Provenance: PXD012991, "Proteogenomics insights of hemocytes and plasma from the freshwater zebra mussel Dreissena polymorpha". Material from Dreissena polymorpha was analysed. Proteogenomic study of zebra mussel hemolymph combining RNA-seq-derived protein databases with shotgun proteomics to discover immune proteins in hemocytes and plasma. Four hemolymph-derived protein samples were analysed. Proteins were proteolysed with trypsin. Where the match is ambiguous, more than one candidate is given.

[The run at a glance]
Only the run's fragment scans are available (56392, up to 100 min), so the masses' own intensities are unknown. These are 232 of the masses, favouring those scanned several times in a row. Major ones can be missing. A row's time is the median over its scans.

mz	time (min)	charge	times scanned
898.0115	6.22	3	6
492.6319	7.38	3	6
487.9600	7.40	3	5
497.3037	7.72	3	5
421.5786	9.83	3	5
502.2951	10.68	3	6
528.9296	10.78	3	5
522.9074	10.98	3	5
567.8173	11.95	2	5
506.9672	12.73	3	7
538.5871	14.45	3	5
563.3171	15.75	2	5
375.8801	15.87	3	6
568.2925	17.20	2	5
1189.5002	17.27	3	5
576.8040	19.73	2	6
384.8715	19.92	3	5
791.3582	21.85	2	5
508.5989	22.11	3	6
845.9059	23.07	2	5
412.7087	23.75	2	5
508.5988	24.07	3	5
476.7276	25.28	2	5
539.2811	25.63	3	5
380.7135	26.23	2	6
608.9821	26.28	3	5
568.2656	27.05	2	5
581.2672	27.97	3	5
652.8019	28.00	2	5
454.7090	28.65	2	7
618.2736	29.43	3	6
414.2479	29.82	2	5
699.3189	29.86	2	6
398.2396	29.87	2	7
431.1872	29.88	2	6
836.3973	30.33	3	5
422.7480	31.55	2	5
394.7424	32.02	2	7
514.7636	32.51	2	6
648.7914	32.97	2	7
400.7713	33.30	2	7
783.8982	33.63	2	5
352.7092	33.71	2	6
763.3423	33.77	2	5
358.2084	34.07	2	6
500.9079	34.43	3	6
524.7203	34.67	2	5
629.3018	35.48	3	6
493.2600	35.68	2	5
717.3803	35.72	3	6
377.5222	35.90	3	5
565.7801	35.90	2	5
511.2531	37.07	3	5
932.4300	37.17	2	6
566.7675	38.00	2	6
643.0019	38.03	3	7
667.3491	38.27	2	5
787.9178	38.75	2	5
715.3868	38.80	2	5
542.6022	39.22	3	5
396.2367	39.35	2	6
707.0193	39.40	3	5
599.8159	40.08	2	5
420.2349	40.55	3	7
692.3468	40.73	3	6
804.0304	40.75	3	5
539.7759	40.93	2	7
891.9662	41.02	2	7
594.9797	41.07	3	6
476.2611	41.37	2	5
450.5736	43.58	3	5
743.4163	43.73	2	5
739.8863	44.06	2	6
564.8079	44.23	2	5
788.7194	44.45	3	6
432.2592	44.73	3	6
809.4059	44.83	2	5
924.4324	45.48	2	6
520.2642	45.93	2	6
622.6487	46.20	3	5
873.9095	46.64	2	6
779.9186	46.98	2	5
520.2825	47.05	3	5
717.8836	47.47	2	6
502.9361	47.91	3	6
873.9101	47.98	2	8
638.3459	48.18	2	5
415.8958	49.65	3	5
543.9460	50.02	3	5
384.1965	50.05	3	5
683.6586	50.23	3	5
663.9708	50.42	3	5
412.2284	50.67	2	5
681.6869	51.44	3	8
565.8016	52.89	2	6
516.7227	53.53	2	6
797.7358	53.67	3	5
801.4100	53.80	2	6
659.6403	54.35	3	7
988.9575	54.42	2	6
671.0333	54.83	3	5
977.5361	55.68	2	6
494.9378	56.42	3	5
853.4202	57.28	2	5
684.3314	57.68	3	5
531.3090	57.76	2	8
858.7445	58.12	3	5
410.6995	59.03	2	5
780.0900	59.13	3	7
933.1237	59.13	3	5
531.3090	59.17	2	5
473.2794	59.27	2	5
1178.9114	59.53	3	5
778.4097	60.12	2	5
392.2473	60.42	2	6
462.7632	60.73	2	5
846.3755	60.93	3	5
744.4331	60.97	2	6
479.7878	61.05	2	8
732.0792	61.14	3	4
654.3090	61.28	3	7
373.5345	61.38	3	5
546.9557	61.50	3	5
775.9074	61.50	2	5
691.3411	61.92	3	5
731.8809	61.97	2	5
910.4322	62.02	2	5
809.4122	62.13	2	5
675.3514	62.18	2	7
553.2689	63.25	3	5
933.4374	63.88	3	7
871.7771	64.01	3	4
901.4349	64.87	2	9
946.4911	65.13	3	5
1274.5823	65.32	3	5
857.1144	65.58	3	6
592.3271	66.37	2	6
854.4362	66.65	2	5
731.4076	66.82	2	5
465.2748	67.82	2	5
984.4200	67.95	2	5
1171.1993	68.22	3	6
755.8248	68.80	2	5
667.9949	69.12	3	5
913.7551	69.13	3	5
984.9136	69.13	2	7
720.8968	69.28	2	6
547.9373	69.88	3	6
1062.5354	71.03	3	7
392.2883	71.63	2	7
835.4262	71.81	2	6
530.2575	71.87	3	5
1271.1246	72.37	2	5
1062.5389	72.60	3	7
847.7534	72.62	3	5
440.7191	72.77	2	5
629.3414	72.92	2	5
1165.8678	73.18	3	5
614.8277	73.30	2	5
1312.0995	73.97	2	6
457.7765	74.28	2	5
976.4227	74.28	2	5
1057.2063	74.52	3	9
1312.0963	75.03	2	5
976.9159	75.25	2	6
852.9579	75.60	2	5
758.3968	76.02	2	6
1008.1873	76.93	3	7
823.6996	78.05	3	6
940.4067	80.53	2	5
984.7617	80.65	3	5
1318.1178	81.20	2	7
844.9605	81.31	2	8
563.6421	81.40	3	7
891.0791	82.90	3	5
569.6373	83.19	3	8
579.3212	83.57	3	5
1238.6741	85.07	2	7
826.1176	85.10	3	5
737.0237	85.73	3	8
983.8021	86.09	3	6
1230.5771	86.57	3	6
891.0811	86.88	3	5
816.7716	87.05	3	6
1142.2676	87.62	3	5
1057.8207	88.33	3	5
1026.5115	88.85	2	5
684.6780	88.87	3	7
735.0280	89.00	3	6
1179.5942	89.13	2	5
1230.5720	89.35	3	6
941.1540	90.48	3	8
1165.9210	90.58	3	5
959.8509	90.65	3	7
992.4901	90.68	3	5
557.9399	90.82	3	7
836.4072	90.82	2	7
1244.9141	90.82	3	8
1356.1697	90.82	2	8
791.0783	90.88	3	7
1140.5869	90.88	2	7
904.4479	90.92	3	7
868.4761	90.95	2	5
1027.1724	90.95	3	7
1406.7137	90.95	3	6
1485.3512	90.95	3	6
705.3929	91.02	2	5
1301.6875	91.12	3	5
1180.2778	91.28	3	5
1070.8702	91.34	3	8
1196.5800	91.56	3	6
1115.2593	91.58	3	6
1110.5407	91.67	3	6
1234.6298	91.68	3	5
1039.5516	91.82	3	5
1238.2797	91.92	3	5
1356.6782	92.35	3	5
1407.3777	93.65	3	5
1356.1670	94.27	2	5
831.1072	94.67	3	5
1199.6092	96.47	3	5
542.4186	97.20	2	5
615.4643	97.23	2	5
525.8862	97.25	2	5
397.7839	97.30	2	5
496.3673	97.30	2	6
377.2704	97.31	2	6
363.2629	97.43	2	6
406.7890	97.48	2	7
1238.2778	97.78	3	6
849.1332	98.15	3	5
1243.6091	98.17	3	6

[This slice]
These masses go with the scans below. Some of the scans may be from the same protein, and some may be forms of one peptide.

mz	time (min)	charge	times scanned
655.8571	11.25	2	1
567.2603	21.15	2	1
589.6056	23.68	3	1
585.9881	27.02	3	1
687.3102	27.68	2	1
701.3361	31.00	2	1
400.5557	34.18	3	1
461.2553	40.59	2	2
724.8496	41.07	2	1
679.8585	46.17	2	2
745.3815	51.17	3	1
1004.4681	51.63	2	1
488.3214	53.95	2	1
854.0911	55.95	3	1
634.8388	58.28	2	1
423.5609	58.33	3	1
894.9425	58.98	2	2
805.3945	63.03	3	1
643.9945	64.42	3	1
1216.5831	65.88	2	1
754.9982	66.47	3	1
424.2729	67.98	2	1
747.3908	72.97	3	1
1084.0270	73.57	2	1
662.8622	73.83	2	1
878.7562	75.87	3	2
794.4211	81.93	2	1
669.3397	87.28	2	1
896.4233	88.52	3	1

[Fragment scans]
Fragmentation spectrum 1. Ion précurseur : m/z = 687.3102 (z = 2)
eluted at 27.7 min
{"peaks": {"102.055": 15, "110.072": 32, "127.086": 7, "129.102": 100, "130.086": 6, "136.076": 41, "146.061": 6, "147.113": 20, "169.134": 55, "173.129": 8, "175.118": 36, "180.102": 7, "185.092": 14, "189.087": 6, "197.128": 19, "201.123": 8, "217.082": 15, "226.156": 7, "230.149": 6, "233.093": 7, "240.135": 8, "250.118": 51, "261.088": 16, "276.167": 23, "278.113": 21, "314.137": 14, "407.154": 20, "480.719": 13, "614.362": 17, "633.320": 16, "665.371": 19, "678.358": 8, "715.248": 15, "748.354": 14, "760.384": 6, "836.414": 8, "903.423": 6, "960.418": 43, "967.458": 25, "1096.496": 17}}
Match: NYEMMEAEKTK (0.90)
From: Band 7 domain-containing protein (DPMN_035263, A0A9D4M980)
Fragment assignments:
y1-H2O 129.102
a2 250.118
Y immonium 136.076
y8 967.458
b2 278.113
b3 407.154
y1 147.113
y9 1096.496
b2-NH3 261.088
E immonium 102.055
y7 836.414
y2-H2O 230.149
y1-NH3 130.086

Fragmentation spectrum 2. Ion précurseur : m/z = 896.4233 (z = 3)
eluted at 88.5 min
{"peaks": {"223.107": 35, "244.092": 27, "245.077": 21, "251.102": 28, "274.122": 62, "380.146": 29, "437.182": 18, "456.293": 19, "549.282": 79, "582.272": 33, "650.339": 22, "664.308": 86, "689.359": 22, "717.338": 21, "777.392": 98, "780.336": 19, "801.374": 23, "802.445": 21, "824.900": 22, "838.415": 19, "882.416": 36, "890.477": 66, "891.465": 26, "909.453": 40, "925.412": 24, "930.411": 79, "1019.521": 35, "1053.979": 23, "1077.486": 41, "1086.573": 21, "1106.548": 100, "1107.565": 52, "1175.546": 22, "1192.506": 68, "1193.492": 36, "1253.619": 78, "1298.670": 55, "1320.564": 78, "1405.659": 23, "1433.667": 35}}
Match: TRVVDDDEFDQLFSEILDTC(+57.02)IR selected as M+1 (0.99)
From: DZIP3-like HEPN domain-containing protein (DPMN_171247, A0A9D4IFE0)
Fragment assignments:
y9 1106.548
y6 777.392
y5 664.308
b8 930.411
y4 549.282
b11 1320.564
y10 1253.619
b10 1192.506
y7 890.477
C(+57.02)I internal 274.122
b9 1077.486
y8 1019.521
b12 1433.667
DQ internal 244.092
a12 1405.659
b7 801.374
DE internal 245.077
b12²⁺ 717.338
b4 456.293

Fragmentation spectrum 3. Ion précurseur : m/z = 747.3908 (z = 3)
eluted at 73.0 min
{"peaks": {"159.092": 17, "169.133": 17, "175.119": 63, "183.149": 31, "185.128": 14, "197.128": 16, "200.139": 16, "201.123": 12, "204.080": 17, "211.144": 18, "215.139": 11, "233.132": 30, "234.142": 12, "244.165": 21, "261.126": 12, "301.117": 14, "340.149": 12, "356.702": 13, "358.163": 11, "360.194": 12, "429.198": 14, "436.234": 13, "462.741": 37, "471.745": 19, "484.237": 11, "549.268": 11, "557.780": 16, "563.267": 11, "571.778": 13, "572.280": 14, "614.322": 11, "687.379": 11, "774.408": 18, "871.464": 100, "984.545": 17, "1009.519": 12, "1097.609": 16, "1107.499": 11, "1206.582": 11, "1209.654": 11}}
Match: HYEKDLEN(+0.98)ILIPSGLINDR (0.65); alternatively HYEKDLENILIPSGLINDR selected as M+1 (0.25)
The extra dalton could be deamidation or an isotope peak.
From: Hypoxanthine phosphoribosyltransferase (DPMN_058387, A0A9D4C1X7)
Fragment assignments, assuming the first:
y8 871.464
y1 175.119
y7 774.408
y9 984.545
b9²⁺ 572.280
y8²⁺ 436.234
DLE-H2O internal 340.149
b9-H2O²⁺ 563.267
DLE internal 358.163
y6 687.379

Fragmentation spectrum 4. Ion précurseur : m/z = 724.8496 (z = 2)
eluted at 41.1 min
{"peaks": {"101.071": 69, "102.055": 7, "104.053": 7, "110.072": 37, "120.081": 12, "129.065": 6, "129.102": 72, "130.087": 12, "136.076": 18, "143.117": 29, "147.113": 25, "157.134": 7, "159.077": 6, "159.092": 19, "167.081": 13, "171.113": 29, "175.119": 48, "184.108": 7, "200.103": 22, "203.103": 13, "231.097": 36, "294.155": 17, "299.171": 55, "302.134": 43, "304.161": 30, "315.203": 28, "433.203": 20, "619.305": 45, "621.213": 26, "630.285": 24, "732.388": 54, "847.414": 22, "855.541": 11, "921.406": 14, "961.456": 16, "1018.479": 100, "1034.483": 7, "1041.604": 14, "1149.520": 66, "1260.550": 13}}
Match: VAQMGNDLSVEER selected as M+1 (0.90)
From: 14-3-3 protein epsilon (DPMN_015443, A0A9D4S663)
Fragment assignments:
y9 1018.479
Q immonium 101.071
y10 1149.520
b3 299.171
y6 732.388
y1 175.119
y5 619.305
y2 304.161
b2 171.113
a2 143.117
y11-H2O²⁺ 630.285
y7 847.414
AQ internal 200.103
y3 433.203
y8 961.456
y11-NH3 1260.550
E immonium 102.055
M immonium 104.053

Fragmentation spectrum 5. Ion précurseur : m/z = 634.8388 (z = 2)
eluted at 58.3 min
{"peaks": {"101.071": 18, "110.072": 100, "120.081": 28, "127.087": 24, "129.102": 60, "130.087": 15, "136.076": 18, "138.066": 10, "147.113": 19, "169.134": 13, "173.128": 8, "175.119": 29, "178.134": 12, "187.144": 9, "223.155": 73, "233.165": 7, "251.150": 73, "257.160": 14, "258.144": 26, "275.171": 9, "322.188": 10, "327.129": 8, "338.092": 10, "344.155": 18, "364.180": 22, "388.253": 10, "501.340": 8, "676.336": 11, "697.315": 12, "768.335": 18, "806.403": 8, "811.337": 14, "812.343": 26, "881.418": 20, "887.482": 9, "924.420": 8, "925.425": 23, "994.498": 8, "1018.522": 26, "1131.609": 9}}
Match: HLMGVDDLLQK (0.99)
From: Uncharacterized protein (DPMN_099622, A0A9D4R8C5)
Fragment assignments:
H immonium 110.072
b2 251.150
a2 223.155
y1-H2O 129.102
y2-NH3 258.144
y9 1018.522
b3-H2O 364.180
b8 881.418
y1 147.113
Q immonium 101.071
b7 768.335
y1-NH3 130.087
y2-H2O 257.160
y3 388.253
y8 887.482
y10 1131.609
y2 275.171
y4 501.340
b9 994.498

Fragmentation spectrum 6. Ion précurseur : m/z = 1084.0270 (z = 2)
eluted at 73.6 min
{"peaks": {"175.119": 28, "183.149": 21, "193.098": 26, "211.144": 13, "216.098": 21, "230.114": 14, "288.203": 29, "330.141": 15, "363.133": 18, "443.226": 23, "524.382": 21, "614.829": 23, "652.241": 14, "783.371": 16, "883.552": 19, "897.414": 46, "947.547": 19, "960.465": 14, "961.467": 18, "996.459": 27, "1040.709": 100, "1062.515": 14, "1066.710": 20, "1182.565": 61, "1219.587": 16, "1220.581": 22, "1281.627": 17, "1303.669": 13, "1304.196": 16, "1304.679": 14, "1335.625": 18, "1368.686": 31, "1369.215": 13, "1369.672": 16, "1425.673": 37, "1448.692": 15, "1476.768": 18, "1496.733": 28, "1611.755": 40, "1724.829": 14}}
Match: ISQNLDAGSVWVNC(+57.02)YDVVK (0.99)
From: Aldehyde dehydrogenase domain-containing protein (DPMN_137935, A0A9D4G3L5)
Fragment assignments:
y9 1182.565
y7 897.414
y14 1611.755
y12 1425.673
y11 1368.686
y13 1496.733
b4 443.226
AGS internal 216.098
y10 1281.627
y6 783.371
SQN internal 330.141
y15 1724.829

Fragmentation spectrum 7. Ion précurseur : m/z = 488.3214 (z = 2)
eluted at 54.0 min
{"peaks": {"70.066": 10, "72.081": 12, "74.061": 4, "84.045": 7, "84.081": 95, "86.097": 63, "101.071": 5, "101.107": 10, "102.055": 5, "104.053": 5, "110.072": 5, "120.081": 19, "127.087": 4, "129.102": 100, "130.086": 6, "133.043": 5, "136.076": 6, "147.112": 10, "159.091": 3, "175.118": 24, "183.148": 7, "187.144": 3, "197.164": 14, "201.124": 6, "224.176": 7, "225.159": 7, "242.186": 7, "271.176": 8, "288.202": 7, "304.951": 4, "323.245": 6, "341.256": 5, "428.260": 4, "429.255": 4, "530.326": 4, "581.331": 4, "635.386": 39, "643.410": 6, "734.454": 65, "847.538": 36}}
Match: KLVFSIIR (0.90)
From: SGTA homodimerisation domain-containing protein (DPMN_081210, A0A9D3Y5L1)
Fragment assignments:
K-NH3 immonium 84.081
y6 734.454
L/I immonium 86.097
y5 635.386
y7 847.538
y1 175.118
F immonium 120.081
V immonium 72.081
a1 101.107
y2-NH3 271.176
b2-NH3 225.159
b2 242.186
y2 288.202
b2-H2O 224.176
SI internal 201.124
b3-H2O 323.245
b3 341.256

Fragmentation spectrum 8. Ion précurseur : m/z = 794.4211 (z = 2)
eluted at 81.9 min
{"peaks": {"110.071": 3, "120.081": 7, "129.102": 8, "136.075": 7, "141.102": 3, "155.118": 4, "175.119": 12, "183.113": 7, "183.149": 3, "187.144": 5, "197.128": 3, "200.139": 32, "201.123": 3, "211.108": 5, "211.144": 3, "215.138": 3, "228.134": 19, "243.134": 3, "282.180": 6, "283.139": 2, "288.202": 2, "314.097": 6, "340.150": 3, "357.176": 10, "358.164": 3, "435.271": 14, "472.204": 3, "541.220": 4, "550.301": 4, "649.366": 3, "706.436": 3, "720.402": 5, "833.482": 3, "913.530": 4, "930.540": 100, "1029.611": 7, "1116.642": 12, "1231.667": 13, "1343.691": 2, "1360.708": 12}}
Match: NLEDSVPLAVDFIR (0.99)
From: Hypoxanthine phosphoribosyltransferase (DPMN_058387, A0A9D4C1X7)
Fragment assignments:
y8 930.540
a2 200.139
b2 228.134
y3 435.271
y11 1231.667
y12 1360.708
y1 175.119
y10 1116.642
b3 357.176
F immonium 120.081
y9 1029.611
PLA internal 282.180
y6 720.402
b2-NH3 211.108
b5-H2O 541.220
y4 550.301
y5 649.366
PL internal 211.144
PL-CO internal 183.149
LE-CO internal 215.138
VP internal 197.128
b4 472.204
y7 833.482
LE internal 243.134
b3-NH3 340.150
y2 288.202
y12-NH3 1343.691

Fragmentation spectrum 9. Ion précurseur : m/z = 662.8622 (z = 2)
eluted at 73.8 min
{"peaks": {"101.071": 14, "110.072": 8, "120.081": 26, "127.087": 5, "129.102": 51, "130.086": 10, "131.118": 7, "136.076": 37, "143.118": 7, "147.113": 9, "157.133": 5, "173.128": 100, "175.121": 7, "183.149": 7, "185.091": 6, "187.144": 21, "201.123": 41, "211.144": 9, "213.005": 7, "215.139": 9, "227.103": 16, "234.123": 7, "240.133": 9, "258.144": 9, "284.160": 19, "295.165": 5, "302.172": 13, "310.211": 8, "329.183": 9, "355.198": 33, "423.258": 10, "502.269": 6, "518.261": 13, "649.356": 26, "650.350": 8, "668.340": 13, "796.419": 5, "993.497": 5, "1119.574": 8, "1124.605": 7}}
Match: TVTINFPEKYL (0.99)
From: Aldehyde dehydrogenase domain-containing protein (DPMN_137935, A0A9D4G3L5)
Fragment assignments:
a2 173.128
b2 201.123
Y immonium 136.076
PEK internal 355.198
F immonium 120.081
y5 649.356
TI-CO internal 187.144
b3-H2O 284.160
PE internal 227.103
b3 302.172
PEKY internal 518.261
y3 423.258
TI internal 215.139
TIN internal 329.183
EK-H2O internal 240.133
EK internal 258.144
y9 1124.605
FPEK internal 502.269
y6 796.419
y2 295.165

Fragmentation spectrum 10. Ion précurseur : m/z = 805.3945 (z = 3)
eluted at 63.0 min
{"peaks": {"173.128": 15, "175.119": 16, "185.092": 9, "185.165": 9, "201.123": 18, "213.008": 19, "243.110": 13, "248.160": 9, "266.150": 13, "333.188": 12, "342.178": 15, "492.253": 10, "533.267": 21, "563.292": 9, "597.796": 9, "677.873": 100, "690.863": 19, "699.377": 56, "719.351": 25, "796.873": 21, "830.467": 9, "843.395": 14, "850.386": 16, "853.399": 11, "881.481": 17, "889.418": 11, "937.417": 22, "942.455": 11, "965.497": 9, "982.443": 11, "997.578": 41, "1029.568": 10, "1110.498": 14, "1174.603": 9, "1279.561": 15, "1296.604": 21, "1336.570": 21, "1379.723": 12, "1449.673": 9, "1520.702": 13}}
Match: VTTTPGSHIALGPNMSMWSSPSR (0.90)
From: DZIP3-like HEPN domain-containing protein (DPMN_171247, A0A9D4IFE0)
Fragment assignments:
y6 719.351
y8 937.417
y5 533.267
y12 1336.570
b2 201.123
y1 175.119
y7 850.386
a2 173.128
y11 1279.561
y3-NH3 342.178
y14 1520.702
PGSHI internal 492.253
PGSHIA internal 563.292
y13 1449.673
b10 965.497

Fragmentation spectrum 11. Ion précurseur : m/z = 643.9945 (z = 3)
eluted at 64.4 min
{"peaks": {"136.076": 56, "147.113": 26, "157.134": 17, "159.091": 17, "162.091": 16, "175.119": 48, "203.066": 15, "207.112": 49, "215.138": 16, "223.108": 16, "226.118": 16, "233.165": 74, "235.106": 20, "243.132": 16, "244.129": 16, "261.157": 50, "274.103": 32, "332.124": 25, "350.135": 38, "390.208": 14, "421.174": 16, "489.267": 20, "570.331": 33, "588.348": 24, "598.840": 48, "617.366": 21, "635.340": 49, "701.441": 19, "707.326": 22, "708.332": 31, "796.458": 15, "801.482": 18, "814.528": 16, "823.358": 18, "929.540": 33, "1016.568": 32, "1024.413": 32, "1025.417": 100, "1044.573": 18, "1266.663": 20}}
Match: FSDAIESYSQALKLDNK selected as M+1 (0.99)
From: SGTA homodimerisation domain-containing protein (DPMN_081210, A0A9D3Y5L1)
Fragment assignments:
Y immonium 136.076
y2 261.157
a2 207.112
b3 350.135
y8 929.540
SDA internal 274.103
y9 1016.568
y1 147.113
b3-H2O 332.124
y5 617.366
b2 235.106
y11 1266.663
y4 489.267
y7 801.482
y2-NH3 244.129
b4 421.174

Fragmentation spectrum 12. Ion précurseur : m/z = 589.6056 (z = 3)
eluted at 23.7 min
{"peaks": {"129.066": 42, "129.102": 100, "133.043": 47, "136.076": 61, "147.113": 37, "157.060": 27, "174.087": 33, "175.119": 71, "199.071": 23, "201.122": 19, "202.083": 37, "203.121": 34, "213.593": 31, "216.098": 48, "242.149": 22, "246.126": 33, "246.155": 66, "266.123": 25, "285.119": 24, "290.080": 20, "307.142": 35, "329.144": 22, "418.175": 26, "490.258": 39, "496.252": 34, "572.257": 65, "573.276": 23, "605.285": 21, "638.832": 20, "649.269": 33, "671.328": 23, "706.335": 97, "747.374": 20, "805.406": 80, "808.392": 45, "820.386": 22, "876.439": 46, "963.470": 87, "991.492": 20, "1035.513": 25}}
Match: NSEC(+57.02)LQNLHVHQC(+57.02)K (0.99)
From: NACHT domain-containing protein (DPMN_184236, A0A9D4I4D2)
Fragment assignments:
y1-H2O 129.102
y4 572.257
C(cam) immonium 133.043
y6 808.392
y1 147.113
b2 202.083
y2 307.142
a2 174.087
y3-NH3 418.175
y8 1035.513
y5 671.328
y10²⁺ 638.832
Probable co-eluting peptide: TNSAVTDSVER (2+, m/z 589.79): y1 175.119, b2 216.098, y4 490.258, y5 605.285, y6 706.335, y7 805.406, y8 876.439, y9 963.470

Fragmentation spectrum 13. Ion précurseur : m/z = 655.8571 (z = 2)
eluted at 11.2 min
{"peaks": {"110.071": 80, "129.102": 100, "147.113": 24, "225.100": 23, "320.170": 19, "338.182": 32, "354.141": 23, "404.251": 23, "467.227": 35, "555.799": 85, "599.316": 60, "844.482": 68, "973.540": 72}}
Match: ISHELQAQKEK (0.99)
From: Uncharacterized protein (DPMN_110240, A0A9D4QMX9)
Fragment assignments:
y1-H2O 129.102
y9²⁺ 555.799
H immonium 110.071
y8 973.540
y7 844.482
y10²⁺ 599.316
b4 467.227
b3 338.182
y1 147.113
y3 404.251
SHE internal 354.141
SH internal 225.100
b3-H2O 320.170

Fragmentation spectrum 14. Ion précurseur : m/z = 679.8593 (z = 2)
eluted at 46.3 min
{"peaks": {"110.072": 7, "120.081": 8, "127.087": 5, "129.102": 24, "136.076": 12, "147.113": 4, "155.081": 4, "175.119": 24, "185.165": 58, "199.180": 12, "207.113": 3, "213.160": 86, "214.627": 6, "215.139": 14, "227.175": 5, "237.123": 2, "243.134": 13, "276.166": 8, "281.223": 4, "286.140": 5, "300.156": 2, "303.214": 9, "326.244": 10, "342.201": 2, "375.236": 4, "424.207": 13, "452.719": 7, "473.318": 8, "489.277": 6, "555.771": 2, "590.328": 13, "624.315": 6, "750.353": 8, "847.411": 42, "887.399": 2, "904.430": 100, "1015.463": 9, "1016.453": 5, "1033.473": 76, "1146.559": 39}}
Match: VLIEGPC(+57.02)TNVTR (0.99)
From: Large ribosomal subunit protein eL14 (DPMN_171059, A0A9D4DZ23)
Fragment assignments:
y8 904.430
b2 213.160
y9 1033.473
a2 185.165
y7 847.411
y10 1146.559
y1 175.119
IE-CO internal 215.139
IE internal 243.134
y5 590.328
y7²⁺ 424.207
LI-CO internal 199.180
b3 326.244
y9-H2O 1015.463
y2 276.166
y6 750.353
y8²⁺ 452.719
y4 489.277
y9-NH3 1016.453
LI internal 227.175
GP-CO internal 127.087
GP internal 155.081
y3 375.236
y8-NH3 887.399
IEG internal 300.156

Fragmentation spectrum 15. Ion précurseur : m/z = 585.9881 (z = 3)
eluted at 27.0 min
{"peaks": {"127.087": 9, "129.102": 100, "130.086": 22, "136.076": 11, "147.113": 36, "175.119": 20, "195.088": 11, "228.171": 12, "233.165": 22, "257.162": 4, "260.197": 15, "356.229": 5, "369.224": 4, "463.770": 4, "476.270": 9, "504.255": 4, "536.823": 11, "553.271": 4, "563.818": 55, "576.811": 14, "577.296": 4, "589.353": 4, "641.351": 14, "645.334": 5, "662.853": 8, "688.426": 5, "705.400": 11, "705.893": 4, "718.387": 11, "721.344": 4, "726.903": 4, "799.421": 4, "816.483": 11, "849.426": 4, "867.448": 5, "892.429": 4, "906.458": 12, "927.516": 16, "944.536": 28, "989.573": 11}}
Match: unknown

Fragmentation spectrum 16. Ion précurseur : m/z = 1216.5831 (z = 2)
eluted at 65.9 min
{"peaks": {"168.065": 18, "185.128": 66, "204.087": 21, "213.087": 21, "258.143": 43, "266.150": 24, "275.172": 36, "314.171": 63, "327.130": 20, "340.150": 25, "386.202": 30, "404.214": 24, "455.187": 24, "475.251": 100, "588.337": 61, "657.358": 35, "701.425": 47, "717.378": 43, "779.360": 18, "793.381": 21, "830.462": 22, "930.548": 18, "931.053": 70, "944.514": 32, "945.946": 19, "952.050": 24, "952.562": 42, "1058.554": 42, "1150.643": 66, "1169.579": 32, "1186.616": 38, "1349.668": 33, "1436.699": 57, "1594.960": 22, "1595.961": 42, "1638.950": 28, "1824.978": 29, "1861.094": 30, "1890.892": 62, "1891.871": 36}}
Match: ALELDPDNQSYQNNLEIAEQK (0.99)
From: SGTA homodimerisation domain-containing protein (DPMN_081210, A0A9D3Y5L1)
Fragment assignments:
y4 475.251
b2 185.128
b3 314.171
y16 1890.892
y5 588.337
y12 1436.699
y6 717.378
y2-NH3 258.143
y9 1058.554
y10 1186.616
y2 275.172
y11 1349.668
y10-NH3 1169.579
y8 944.514
y3-H2O 386.202
PDNQ internal 455.187
y3 404.214
y7 830.462
DP internal 213.087
PDN internal 327.130
y16²⁺ 945.946

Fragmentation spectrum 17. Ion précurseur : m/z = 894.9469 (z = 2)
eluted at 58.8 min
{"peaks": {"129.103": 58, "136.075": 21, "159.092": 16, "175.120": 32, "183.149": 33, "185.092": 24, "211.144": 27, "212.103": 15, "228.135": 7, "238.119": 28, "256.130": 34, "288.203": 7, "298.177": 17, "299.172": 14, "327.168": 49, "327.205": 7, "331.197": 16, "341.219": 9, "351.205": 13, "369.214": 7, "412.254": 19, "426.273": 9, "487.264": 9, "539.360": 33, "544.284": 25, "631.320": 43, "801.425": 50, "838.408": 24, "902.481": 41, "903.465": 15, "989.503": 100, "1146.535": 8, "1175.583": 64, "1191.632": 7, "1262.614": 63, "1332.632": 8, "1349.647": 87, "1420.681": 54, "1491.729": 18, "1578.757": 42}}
Match: LPSAASSWSTGLSGPAGSR (0.99)
From: DZIP3-like HEPN domain-containing protein (DPMN_171247, A0A9D4IFE0)
Fragment assignments:
y11 989.503
y14 1349.647
y12 1175.583
y13 1262.614
y15 1420.681
y9 801.425
PSAA internal 327.168
y7 631.320
y17 1578.757
PSA internal 256.130
a2 183.149
y1 175.120
PSA-H2O internal 238.119
b2 211.144
y6 544.284
PS internal 185.092
y18²⁺ 838.408
y16 1491.729
b3 298.177
W immonium 159.092
b4-H2O 351.205
a4 341.219
y5 487.264
y14-NH3 1332.632
b4 369.214

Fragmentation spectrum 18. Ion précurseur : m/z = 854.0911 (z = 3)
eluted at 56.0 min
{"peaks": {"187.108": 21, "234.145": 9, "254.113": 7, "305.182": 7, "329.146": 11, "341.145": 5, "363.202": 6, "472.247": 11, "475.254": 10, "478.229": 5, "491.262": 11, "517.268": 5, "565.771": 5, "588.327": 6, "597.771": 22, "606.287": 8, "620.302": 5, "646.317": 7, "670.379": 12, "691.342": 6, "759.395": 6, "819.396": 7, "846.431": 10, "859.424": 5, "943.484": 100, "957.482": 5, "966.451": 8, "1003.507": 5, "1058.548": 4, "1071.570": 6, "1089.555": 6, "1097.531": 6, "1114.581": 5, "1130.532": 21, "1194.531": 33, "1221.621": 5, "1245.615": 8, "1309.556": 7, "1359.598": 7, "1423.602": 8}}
Against scan 16, the neutral mass is about 128.10 Da heavier. Recurring here: that scan's y4, y5 and y9.
Match: KALELDPDNQSYQNNLEIAEQK (0.60)
From: SGTA homodimerisation domain-containing protein (DPMN_081210, A0A9D3Y5L1), if the peptide is right
Fragment assignments:
b6 670.379
y4 475.254
b11²⁺ 606.287
y5 588.327
y9 1058.548

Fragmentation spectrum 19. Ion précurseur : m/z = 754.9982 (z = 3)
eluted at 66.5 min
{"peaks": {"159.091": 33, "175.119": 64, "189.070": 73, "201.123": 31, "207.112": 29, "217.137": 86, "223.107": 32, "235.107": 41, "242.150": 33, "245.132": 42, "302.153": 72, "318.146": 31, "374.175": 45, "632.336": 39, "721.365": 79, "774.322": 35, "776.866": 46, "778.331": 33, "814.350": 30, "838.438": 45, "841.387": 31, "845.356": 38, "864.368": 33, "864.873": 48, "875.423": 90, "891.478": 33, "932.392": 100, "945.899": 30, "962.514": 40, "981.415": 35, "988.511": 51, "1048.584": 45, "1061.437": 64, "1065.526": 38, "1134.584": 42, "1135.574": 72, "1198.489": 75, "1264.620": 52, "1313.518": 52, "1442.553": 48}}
Match: MGIAYTALEDHESAFEC(+57.02)YR (0.99)
From: SGTA homodimerisation domain-containing protein (DPMN_081210, A0A9D3Y5L1)
Fragment assignments:
y7 932.392
y9 1198.489
b2 189.070
b3 302.153
y8 1061.437
y1 175.119
y10 1313.518
y14²⁺ iso1 864.873
y11 1442.553
y6 845.356
y5 774.322
y16²⁺ 981.415
y14²⁺ 864.368
GIA internal 242.150
y12²⁺ 778.331
y15²⁺ 945.899
Probable co-eluting peptide: MLEFINEGETVAR (2+, m/z 754.87): b2 245.132, b3 374.175, y6 632.336, y8 875.423, y10 1135.574, y11 1264.620

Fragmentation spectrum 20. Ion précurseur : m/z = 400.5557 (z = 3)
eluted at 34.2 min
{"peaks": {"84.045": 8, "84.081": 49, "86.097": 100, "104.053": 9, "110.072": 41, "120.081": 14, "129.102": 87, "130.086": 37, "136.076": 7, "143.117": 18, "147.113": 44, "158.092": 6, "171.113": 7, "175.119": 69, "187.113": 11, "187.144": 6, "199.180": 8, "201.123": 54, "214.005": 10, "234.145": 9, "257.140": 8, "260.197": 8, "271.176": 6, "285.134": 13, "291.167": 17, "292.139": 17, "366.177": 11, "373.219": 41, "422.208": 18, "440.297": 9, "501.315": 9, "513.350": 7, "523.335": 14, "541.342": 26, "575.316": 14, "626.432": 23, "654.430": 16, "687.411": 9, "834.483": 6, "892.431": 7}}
Match: DLHFSVKPTR (0.99)
From: Ribosome maturation protein SBDS (DPMN_012932, A0A9D4N7Y9)
Fragment assignments:
L/I immonium 86.097
y1 175.119
a2 201.123
K-NH3 immonium 84.081
H immonium 110.072
y3 373.219
F immonium 120.081
HF internal 285.134
y3²⁺ 187.113
b3 366.177
y4 501.315
y6 687.411
HF-CO internal 257.140
y7 834.483
y1-NH3 158.092

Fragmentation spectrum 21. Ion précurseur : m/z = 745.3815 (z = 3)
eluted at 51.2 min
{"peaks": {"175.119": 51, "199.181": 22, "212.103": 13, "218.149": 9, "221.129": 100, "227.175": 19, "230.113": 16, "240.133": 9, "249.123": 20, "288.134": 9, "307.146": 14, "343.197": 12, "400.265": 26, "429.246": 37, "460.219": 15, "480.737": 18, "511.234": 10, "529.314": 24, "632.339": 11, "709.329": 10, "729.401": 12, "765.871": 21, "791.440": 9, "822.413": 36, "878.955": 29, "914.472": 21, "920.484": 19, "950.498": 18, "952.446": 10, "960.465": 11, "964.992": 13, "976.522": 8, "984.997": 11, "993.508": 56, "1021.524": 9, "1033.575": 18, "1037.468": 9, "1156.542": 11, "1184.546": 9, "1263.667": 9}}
Match: TFGTAIIIVNEDC(+57.02)RDEPKR (0.99)
From: Caspase family p20 domain-containing protein (DPMN_114959, A0A9D4KL35)
Fragment assignments:
a2 221.129
y17²⁺ 993.508
y1 175.119
y13²⁺ 822.413
y14²⁺ 878.955
y3 400.265
y4 529.314
II-CO internal 199.181
y15²⁺ 914.472
y12²⁺ 765.871
b2 249.123
II internal 227.175
y7²⁺ 480.737
GTA internal 230.113
b5-H2O 460.219
y16²⁺ 964.992
GTA-H2O internal 212.103
GTAI internal 343.197
y7 960.465
y17-NH3²⁺ 984.997
y11²⁺ 709.329
b3-H2O 288.134

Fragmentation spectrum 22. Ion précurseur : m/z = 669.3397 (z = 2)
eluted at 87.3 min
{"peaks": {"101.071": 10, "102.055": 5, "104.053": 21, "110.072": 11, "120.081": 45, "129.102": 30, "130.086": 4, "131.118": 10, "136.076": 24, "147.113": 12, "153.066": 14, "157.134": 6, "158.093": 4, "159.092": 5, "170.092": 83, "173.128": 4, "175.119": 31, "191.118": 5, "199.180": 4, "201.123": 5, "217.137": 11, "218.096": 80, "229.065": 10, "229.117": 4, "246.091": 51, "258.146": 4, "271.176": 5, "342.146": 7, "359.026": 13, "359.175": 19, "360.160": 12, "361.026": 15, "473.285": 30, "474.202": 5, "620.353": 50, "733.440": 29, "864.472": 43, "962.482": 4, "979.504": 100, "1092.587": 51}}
Match: NMIDMLFGQLR (0.99)
From: NACHT domain-containing protein (DPMN_184236, A0A9D4I4D2)
Fragment assignments:
y8 979.504
a2 218.096
b2 246.091
y9 1092.587
y5 620.353
F immonium 120.081
y7 864.472
y1 175.119
y4 473.285
y6 733.440
M immonium 104.053
b3 359.175
MID internal 360.160
b2-NH3 229.065
Q immonium 101.071
b3-NH3 342.146
b4 474.202
ID-CO internal 201.123
y2-NH3 271.176
y1-NH3 158.093
y8-NH3 962.482
ID internal 229.117

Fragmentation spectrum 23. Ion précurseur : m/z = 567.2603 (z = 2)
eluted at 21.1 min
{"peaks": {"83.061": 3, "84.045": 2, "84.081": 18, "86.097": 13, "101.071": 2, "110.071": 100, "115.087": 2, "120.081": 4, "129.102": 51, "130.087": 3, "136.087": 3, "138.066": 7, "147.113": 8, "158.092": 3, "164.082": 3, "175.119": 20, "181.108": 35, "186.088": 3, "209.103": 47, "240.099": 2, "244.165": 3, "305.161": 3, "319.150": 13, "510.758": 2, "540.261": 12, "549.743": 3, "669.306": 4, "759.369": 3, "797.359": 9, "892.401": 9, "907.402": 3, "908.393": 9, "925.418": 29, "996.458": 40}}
Match: HAQQESMFR (0.99)
From: Ribosome maturation protein SBDS (DPMN_012932, A0A9D4N7Y9)
Fragment assignments:
H immonium 110.071
b2 209.103
y8 996.458
a2 181.108
y7 925.418
y1 175.119
b3-H2O 319.150
y4 540.261
y7-NH3 908.393
y6 797.359
F immonium 120.081
y5 669.306
y1-NH3 158.092
y7-H2O 907.402
y2-NH3 305.161
Q immonium 101.071
E-H2O immonium 84.045

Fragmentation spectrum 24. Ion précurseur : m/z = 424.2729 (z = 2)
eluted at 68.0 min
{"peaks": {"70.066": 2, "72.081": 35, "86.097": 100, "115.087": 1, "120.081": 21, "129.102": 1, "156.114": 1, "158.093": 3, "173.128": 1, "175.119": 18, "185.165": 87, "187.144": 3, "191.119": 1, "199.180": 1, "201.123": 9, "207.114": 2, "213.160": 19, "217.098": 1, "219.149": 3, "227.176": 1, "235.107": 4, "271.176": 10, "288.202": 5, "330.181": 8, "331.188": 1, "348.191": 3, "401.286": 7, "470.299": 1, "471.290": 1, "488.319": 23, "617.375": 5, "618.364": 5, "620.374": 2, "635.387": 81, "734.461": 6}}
Relative to scan 7, this peptide measures about 128.10 Da lighter. Recurring here: that scan's y1, y2, y5 and y6. Moved by the same mass: scan 7's b3 to 213.160 (b2 here).
Match: LVFSIIR (0.98)
From: SGTA homodimerisation domain-containing protein (DPMN_081210, A0A9D3Y5L1)
Fragment assignments:
L/I immonium 86.097
a2 185.165
y5 635.387
V immonium 72.081
y4 488.319
F immonium 120.081
b2 213.160
y1 175.119
y2-NH3 271.176
SI internal 201.123
FSI-H2O internal 330.181
y3 401.286
y6 734.461
y5-H2O 617.375
y2 288.202
y5-NH3 618.364
FS internal 235.107
FSI internal 348.191
y1-NH3 158.093
FS-CO internal 207.114
II-CO internal 199.180
FS-H2O internal 217.098
y4-NH3 471.290
II internal 227.176
SI-CO internal 173.128

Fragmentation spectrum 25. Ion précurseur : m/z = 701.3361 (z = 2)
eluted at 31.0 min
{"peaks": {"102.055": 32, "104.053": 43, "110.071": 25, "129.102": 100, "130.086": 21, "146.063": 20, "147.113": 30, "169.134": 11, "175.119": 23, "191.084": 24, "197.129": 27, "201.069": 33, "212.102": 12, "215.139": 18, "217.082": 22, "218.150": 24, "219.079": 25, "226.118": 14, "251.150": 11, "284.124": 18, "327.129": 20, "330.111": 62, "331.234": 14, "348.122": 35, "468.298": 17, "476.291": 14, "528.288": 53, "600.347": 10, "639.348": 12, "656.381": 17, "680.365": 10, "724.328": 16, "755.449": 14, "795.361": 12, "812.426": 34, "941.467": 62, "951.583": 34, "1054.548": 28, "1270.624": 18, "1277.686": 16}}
Match: MSEIEDQTHLAK (0.99)
From: Band 7 domain-containing protein (DPMN_035263, A0A9D4M980)
Fragment assignments:
y1-H2O 129.102
b3-H2O 330.111
y8 941.467
M immonium 104.053
b3 348.122
y7 812.426
b2-H2O 201.069
E immonium 102.055
y1 147.113
y9 1054.548
b2 219.079
H immonium 110.071
a2 191.084
y2 218.150
SE internal 217.082
y1-NH3 130.086
y11 1270.624
y3 331.234
HL internal 251.150
y6-NH3 680.365
Probable co-eluting peptide: KNPADLGQPNDPVVKPGAQR (3+, m/z 701.04): y1 175.119, y5 528.288, b6 639.348, y6 656.381, y7 755.449

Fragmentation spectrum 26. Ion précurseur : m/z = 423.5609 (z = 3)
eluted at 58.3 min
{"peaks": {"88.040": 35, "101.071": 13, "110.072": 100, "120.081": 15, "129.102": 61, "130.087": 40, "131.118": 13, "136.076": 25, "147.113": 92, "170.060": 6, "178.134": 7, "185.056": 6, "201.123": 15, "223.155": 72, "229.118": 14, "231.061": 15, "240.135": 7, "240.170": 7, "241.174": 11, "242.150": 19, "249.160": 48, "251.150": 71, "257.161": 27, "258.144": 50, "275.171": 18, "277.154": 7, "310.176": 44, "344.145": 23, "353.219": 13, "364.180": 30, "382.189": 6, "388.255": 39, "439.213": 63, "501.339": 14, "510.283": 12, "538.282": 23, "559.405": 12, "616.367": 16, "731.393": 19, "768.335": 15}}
The same neutral mass as scan 5, at another charge and at about the same time. Shared peaks include that scan's b2, b7, y1, y2, y3 and y4.
Match: HLMGVDDLLQK (0.99)
From: Uncharacterized protein (DPMN_099622, A0A9D4R8C5)
Fragment assignments:
H immonium 110.072
y1 147.113
a2 223.155
b2 251.150
b4 439.213
y1-H2O 129.102
y2-NH3 258.144
y1-NH3 130.087
y3 388.255
D immonium 88.040
b3-H2O 364.180
y2-H2O 257.161
DDL internal 344.145
b5 538.282
LQ internal 242.150
y6 731.393
y2 275.171
y5 616.367
DD internal 231.061
b7 768.335
DL-CO internal 201.123
y4 501.339
DL internal 229.118
Q immonium 101.071
a5 510.283
b3 382.189

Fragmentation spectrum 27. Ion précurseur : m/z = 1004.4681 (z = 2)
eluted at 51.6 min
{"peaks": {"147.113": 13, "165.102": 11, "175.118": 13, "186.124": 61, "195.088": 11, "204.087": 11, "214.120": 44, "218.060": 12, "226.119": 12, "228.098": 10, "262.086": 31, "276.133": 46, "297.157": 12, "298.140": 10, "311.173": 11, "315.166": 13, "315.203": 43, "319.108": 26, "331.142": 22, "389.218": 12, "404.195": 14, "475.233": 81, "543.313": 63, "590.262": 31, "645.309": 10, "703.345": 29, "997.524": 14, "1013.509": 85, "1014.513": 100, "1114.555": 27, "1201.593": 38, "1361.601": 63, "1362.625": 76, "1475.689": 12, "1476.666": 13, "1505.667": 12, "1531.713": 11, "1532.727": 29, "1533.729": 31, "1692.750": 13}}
Match: NVTC(+57.02)GIC(+57.02)STPNVIDC(+57.02)PAK selected as M+2 (0.99)
From: NACHT domain-containing protein (DPMN_184236, A0A9D4I4D2)
Fragment assignments:
y9 iso1 1014.513
y9 1013.509
y4 475.233
y12 1361.601
a2 186.124
b2 214.120
y3 315.203
y11 1201.593
b14 iso2 1533.729
TC(+57.02) internal 262.086
y5 590.262
b14 iso1 1532.727
y6 703.345
y10 1114.555
TC(+57.02)G internal 319.108
C(+57.02)GI internal 331.142
y1 147.113
b3 315.166
b3-H2O 297.157
C(+57.02)G internal 218.060
b14 1531.713
PNV internal 311.173
b6 645.309
b3-NH3 298.140

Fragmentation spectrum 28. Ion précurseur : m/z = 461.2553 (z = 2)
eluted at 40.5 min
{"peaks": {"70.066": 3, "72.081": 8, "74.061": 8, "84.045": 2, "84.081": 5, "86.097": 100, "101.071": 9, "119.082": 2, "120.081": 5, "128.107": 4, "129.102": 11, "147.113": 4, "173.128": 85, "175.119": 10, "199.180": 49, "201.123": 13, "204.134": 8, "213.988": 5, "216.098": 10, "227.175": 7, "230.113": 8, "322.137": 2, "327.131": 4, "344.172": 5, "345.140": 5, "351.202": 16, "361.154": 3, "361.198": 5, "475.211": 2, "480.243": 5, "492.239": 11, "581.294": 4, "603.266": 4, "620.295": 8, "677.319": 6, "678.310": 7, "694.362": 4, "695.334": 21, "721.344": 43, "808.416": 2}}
Match: LINTEFGK (0.99)
From: Large ribosomal subunit protein eL14 (DPMN_171059, A0A9D4DZ23)
Fragment assignments:
L/I immonium 86.097
a2 199.180
y6 695.334
y3 351.202
y1-H2O 129.102
NT internal 216.098
T immonium 74.061
y2 204.134
b2 227.175
y6-NH3 678.310
y6-H2O 677.319
y4 480.243
F immonium 120.081
K-NH3 immonium 84.081
NTE internal 345.140
y1 147.113
y5 581.294
NTE-H2O internal 327.131
y7 808.416
E-H2O immonium 84.045

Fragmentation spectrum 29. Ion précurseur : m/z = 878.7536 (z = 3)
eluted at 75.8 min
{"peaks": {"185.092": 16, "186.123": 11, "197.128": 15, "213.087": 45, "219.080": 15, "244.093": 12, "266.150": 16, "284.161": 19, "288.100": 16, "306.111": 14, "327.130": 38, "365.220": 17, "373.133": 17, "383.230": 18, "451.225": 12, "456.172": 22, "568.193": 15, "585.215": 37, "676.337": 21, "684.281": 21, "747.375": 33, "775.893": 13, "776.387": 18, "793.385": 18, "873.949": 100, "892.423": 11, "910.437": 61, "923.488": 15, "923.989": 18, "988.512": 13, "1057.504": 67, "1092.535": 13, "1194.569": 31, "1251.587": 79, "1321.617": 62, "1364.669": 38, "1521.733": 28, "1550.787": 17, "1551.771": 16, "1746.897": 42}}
Match: GFPDNEEVPVSVLGHFYASQSAQR (0.90)
From: Uncharacterized protein (DPMN_062237, A0A9D4HHL6)
Fragment assignments:
y16²⁺ 873.949
y11 1251.587
y9 1057.504
y8 910.437
PD internal 213.087
y16 1746.897
y12 1364.669
PDN internal 327.130
PDNEE internal 585.215
y7 747.375
y10 1194.569
PDNE internal 456.172
y6 676.337
PDNEEV internal 684.281
PVS internal 284.161
y17²⁺ iso1 923.989
VPVS internal 383.230
y14 1550.787
NEE internal 373.133
PVS-H2O internal 266.150
PD-CO internal 185.092
VP internal 197.128
y17²⁺ 923.488
y14²⁺ 775.893
NE internal 244.093
y8-H2O 892.423

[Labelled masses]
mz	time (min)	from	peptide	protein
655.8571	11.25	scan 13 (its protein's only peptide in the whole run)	ISHELQAQKEK	Uncharacterized protein (A0A9D4QMX9) (rests on one peptide)
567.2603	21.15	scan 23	HAQQESMFR	Ribosome maturation protein SBDS (A0A9D4N7Y9)
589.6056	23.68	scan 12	NSEC(+57.02)LQNLHVHQC(+57.02)K	NACHT domain-containing protein (A0A9D4I4D2)
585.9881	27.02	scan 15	unlabelled	-
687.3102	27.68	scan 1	NYEMMEAEKTK	Band 7 domain-containing protein (A0A9D4M980)
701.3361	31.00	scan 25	MSEIEDQTHLAK	Band 7 domain-containing protein (A0A9D4M980)
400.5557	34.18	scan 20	DLHFSVKPTR	Ribosome maturation protein SBDS (A0A9D4N7Y9)
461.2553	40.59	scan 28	LINTEFGK	Large ribosomal subunit protein eL14 (A0A9D4DZ23)
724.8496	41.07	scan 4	VAQMGNDLSVEER selected as M+1	14-3-3 protein epsilon (A0A9D4S663)
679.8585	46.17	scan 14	VLIEGPC(+57.02)TNVTR	Large ribosomal subunit protein eL14 (A0A9D4DZ23)
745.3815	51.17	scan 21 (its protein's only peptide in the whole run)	TFGTAIIIVNEDC(+57.02)RDEPKR	Caspase family p20 domain-containing protein (A0A9D4KL35) (rests on one peptide)
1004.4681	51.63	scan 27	NVTC(+57.02)GIC(+57.02)STPNVIDC(+57.02)PAK selected as M+2	NACHT domain-containing protein (A0A9D4I4D2)
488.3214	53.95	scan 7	KLVFSIIR	SGTA homodimerisation domain-containing protein (A0A9D3Y5L1)
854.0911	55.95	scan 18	KALELDPDNQSYQNNLEIAEQK (uncertain)	SGTA homodimerisation domain-containing protein (A0A9D3Y5L1), if the peptide is right
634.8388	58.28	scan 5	HLMGVDDLLQK	Uncharacterized protein (A0A9D4R8C5)
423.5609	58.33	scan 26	HLMGVDDLLQK	Uncharacterized protein (A0A9D4R8C5)
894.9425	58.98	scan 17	LPSAASSWSTGLSGPAGSR	DZIP3-like HEPN domain-containing protein (A0A9D4IFE0)
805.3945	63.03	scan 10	VTTTPGSHIALGPNMSMWSSPSR	DZIP3-like HEPN domain-containing protein (A0A9D4IFE0)
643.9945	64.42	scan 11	FSDAIESYSQALKLDNK selected as M+1	SGTA homodimerisation domain-containing protein (A0A9D3Y5L1)
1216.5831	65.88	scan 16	ALELDPDNQSYQNNLEIAEQK	SGTA homodimerisation domain-containing protein (A0A9D3Y5L1)
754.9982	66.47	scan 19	MGIAYTALEDHESAFEC(+57.02)YR	SGTA homodimerisation domain-containing protein (A0A9D3Y5L1)
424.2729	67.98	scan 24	LVFSIIR	SGTA homodimerisation domain-containing protein (A0A9D3Y5L1)
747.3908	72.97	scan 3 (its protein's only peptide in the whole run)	HYEKDLEN(+0.98)ILIPSGLINDR (uncertain)	Hypoxanthine phosphoribosyltransferase (A0A9D4C1X7) (rests on one peptide)
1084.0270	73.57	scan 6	ISQNLDAGSVWVNC(+57.02)YDVVK	Aldehyde dehydrogenase domain-containing protein (A0A9D4G3L5)
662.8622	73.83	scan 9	TVTINFPEKYL	Aldehyde dehydrogenase domain-containing protein (A0A9D4G3L5)
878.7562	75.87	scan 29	GFPDNEEVPVSVLGHFYASQSAQR	Uncharacterized protein (A0A9D4HHL6)
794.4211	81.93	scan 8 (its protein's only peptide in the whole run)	NLEDSVPLAVDFIR	Hypoxanthine phosphoribosyltransferase (A0A9D4C1X7) (rests on one peptide)
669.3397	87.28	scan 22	NMIDMLFGQLR	NACHT domain-containing protein (A0A9D4I4D2)
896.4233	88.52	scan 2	TRVVDDDEFDQLFSEILDTC(+57.02)IR selected as M+1	DZIP3-like HEPN domain-containing protein (A0A9D4IFE0)

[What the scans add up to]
- Scans 1 and 25: 2 peptides of Band 7 domain-containing protein (DPMN_035263, A0A9D4M980). These scans cover residues 199-209 and 259-270 of its 342 residues.
- Scans 2, 10 and 17: 3 peptides of DZIP3-like HEPN domain-containing protein (DPMN_171247, A0A9D4IFE0). These scans cover residues 115-136, 474-492 and 548-570 of its 876 residues.
- Scans 3 and 8: 2 peptides of Hypoxanthine phosphoribosyltransferase (DPMN_058387, A0A9D4C1X7). These scans cover residues 26-44 and 87-100 of its 217 residues.
- Scans 6 and 9: 2 peptides of Aldehyde dehydrogenase domain-containing protein (DPMN_137935, A0A9D4G3L5). These scans cover residues 139-157 and 187-197 of its 197 residues.
- Scans 7, 11, 16, 19 and 24: 5 peptides of SGTA homodimerisation domain-containing protein (DPMN_081210, A0A9D3Y5L1). These scans cover residues 6-13, 110-126, 168-186 and 188-208 of its 323 residues. Scan 18 may belong here too.
- Scans 12, 22 and 27: 3 peptides of NACHT domain-containing protein (DPMN_184236, A0A9D4I4D2). These scans cover residues 51-68, 605-615 and 938-951 of its 1102 residues.
- Scans 14 and 28: 2 peptides of Large ribosomal subunit protein eL14 (DPMN_171059, A0A9D4DZ23). These scans cover residues 37-48 and 123-130 of its 141 residues.
- Scans 20 and 23: 2 peptides of Ribosome maturation protein SBDS (DPMN_012932, A0A9D4N7Y9). These scans cover residues 103-111 and 141-150 of its 256 residues.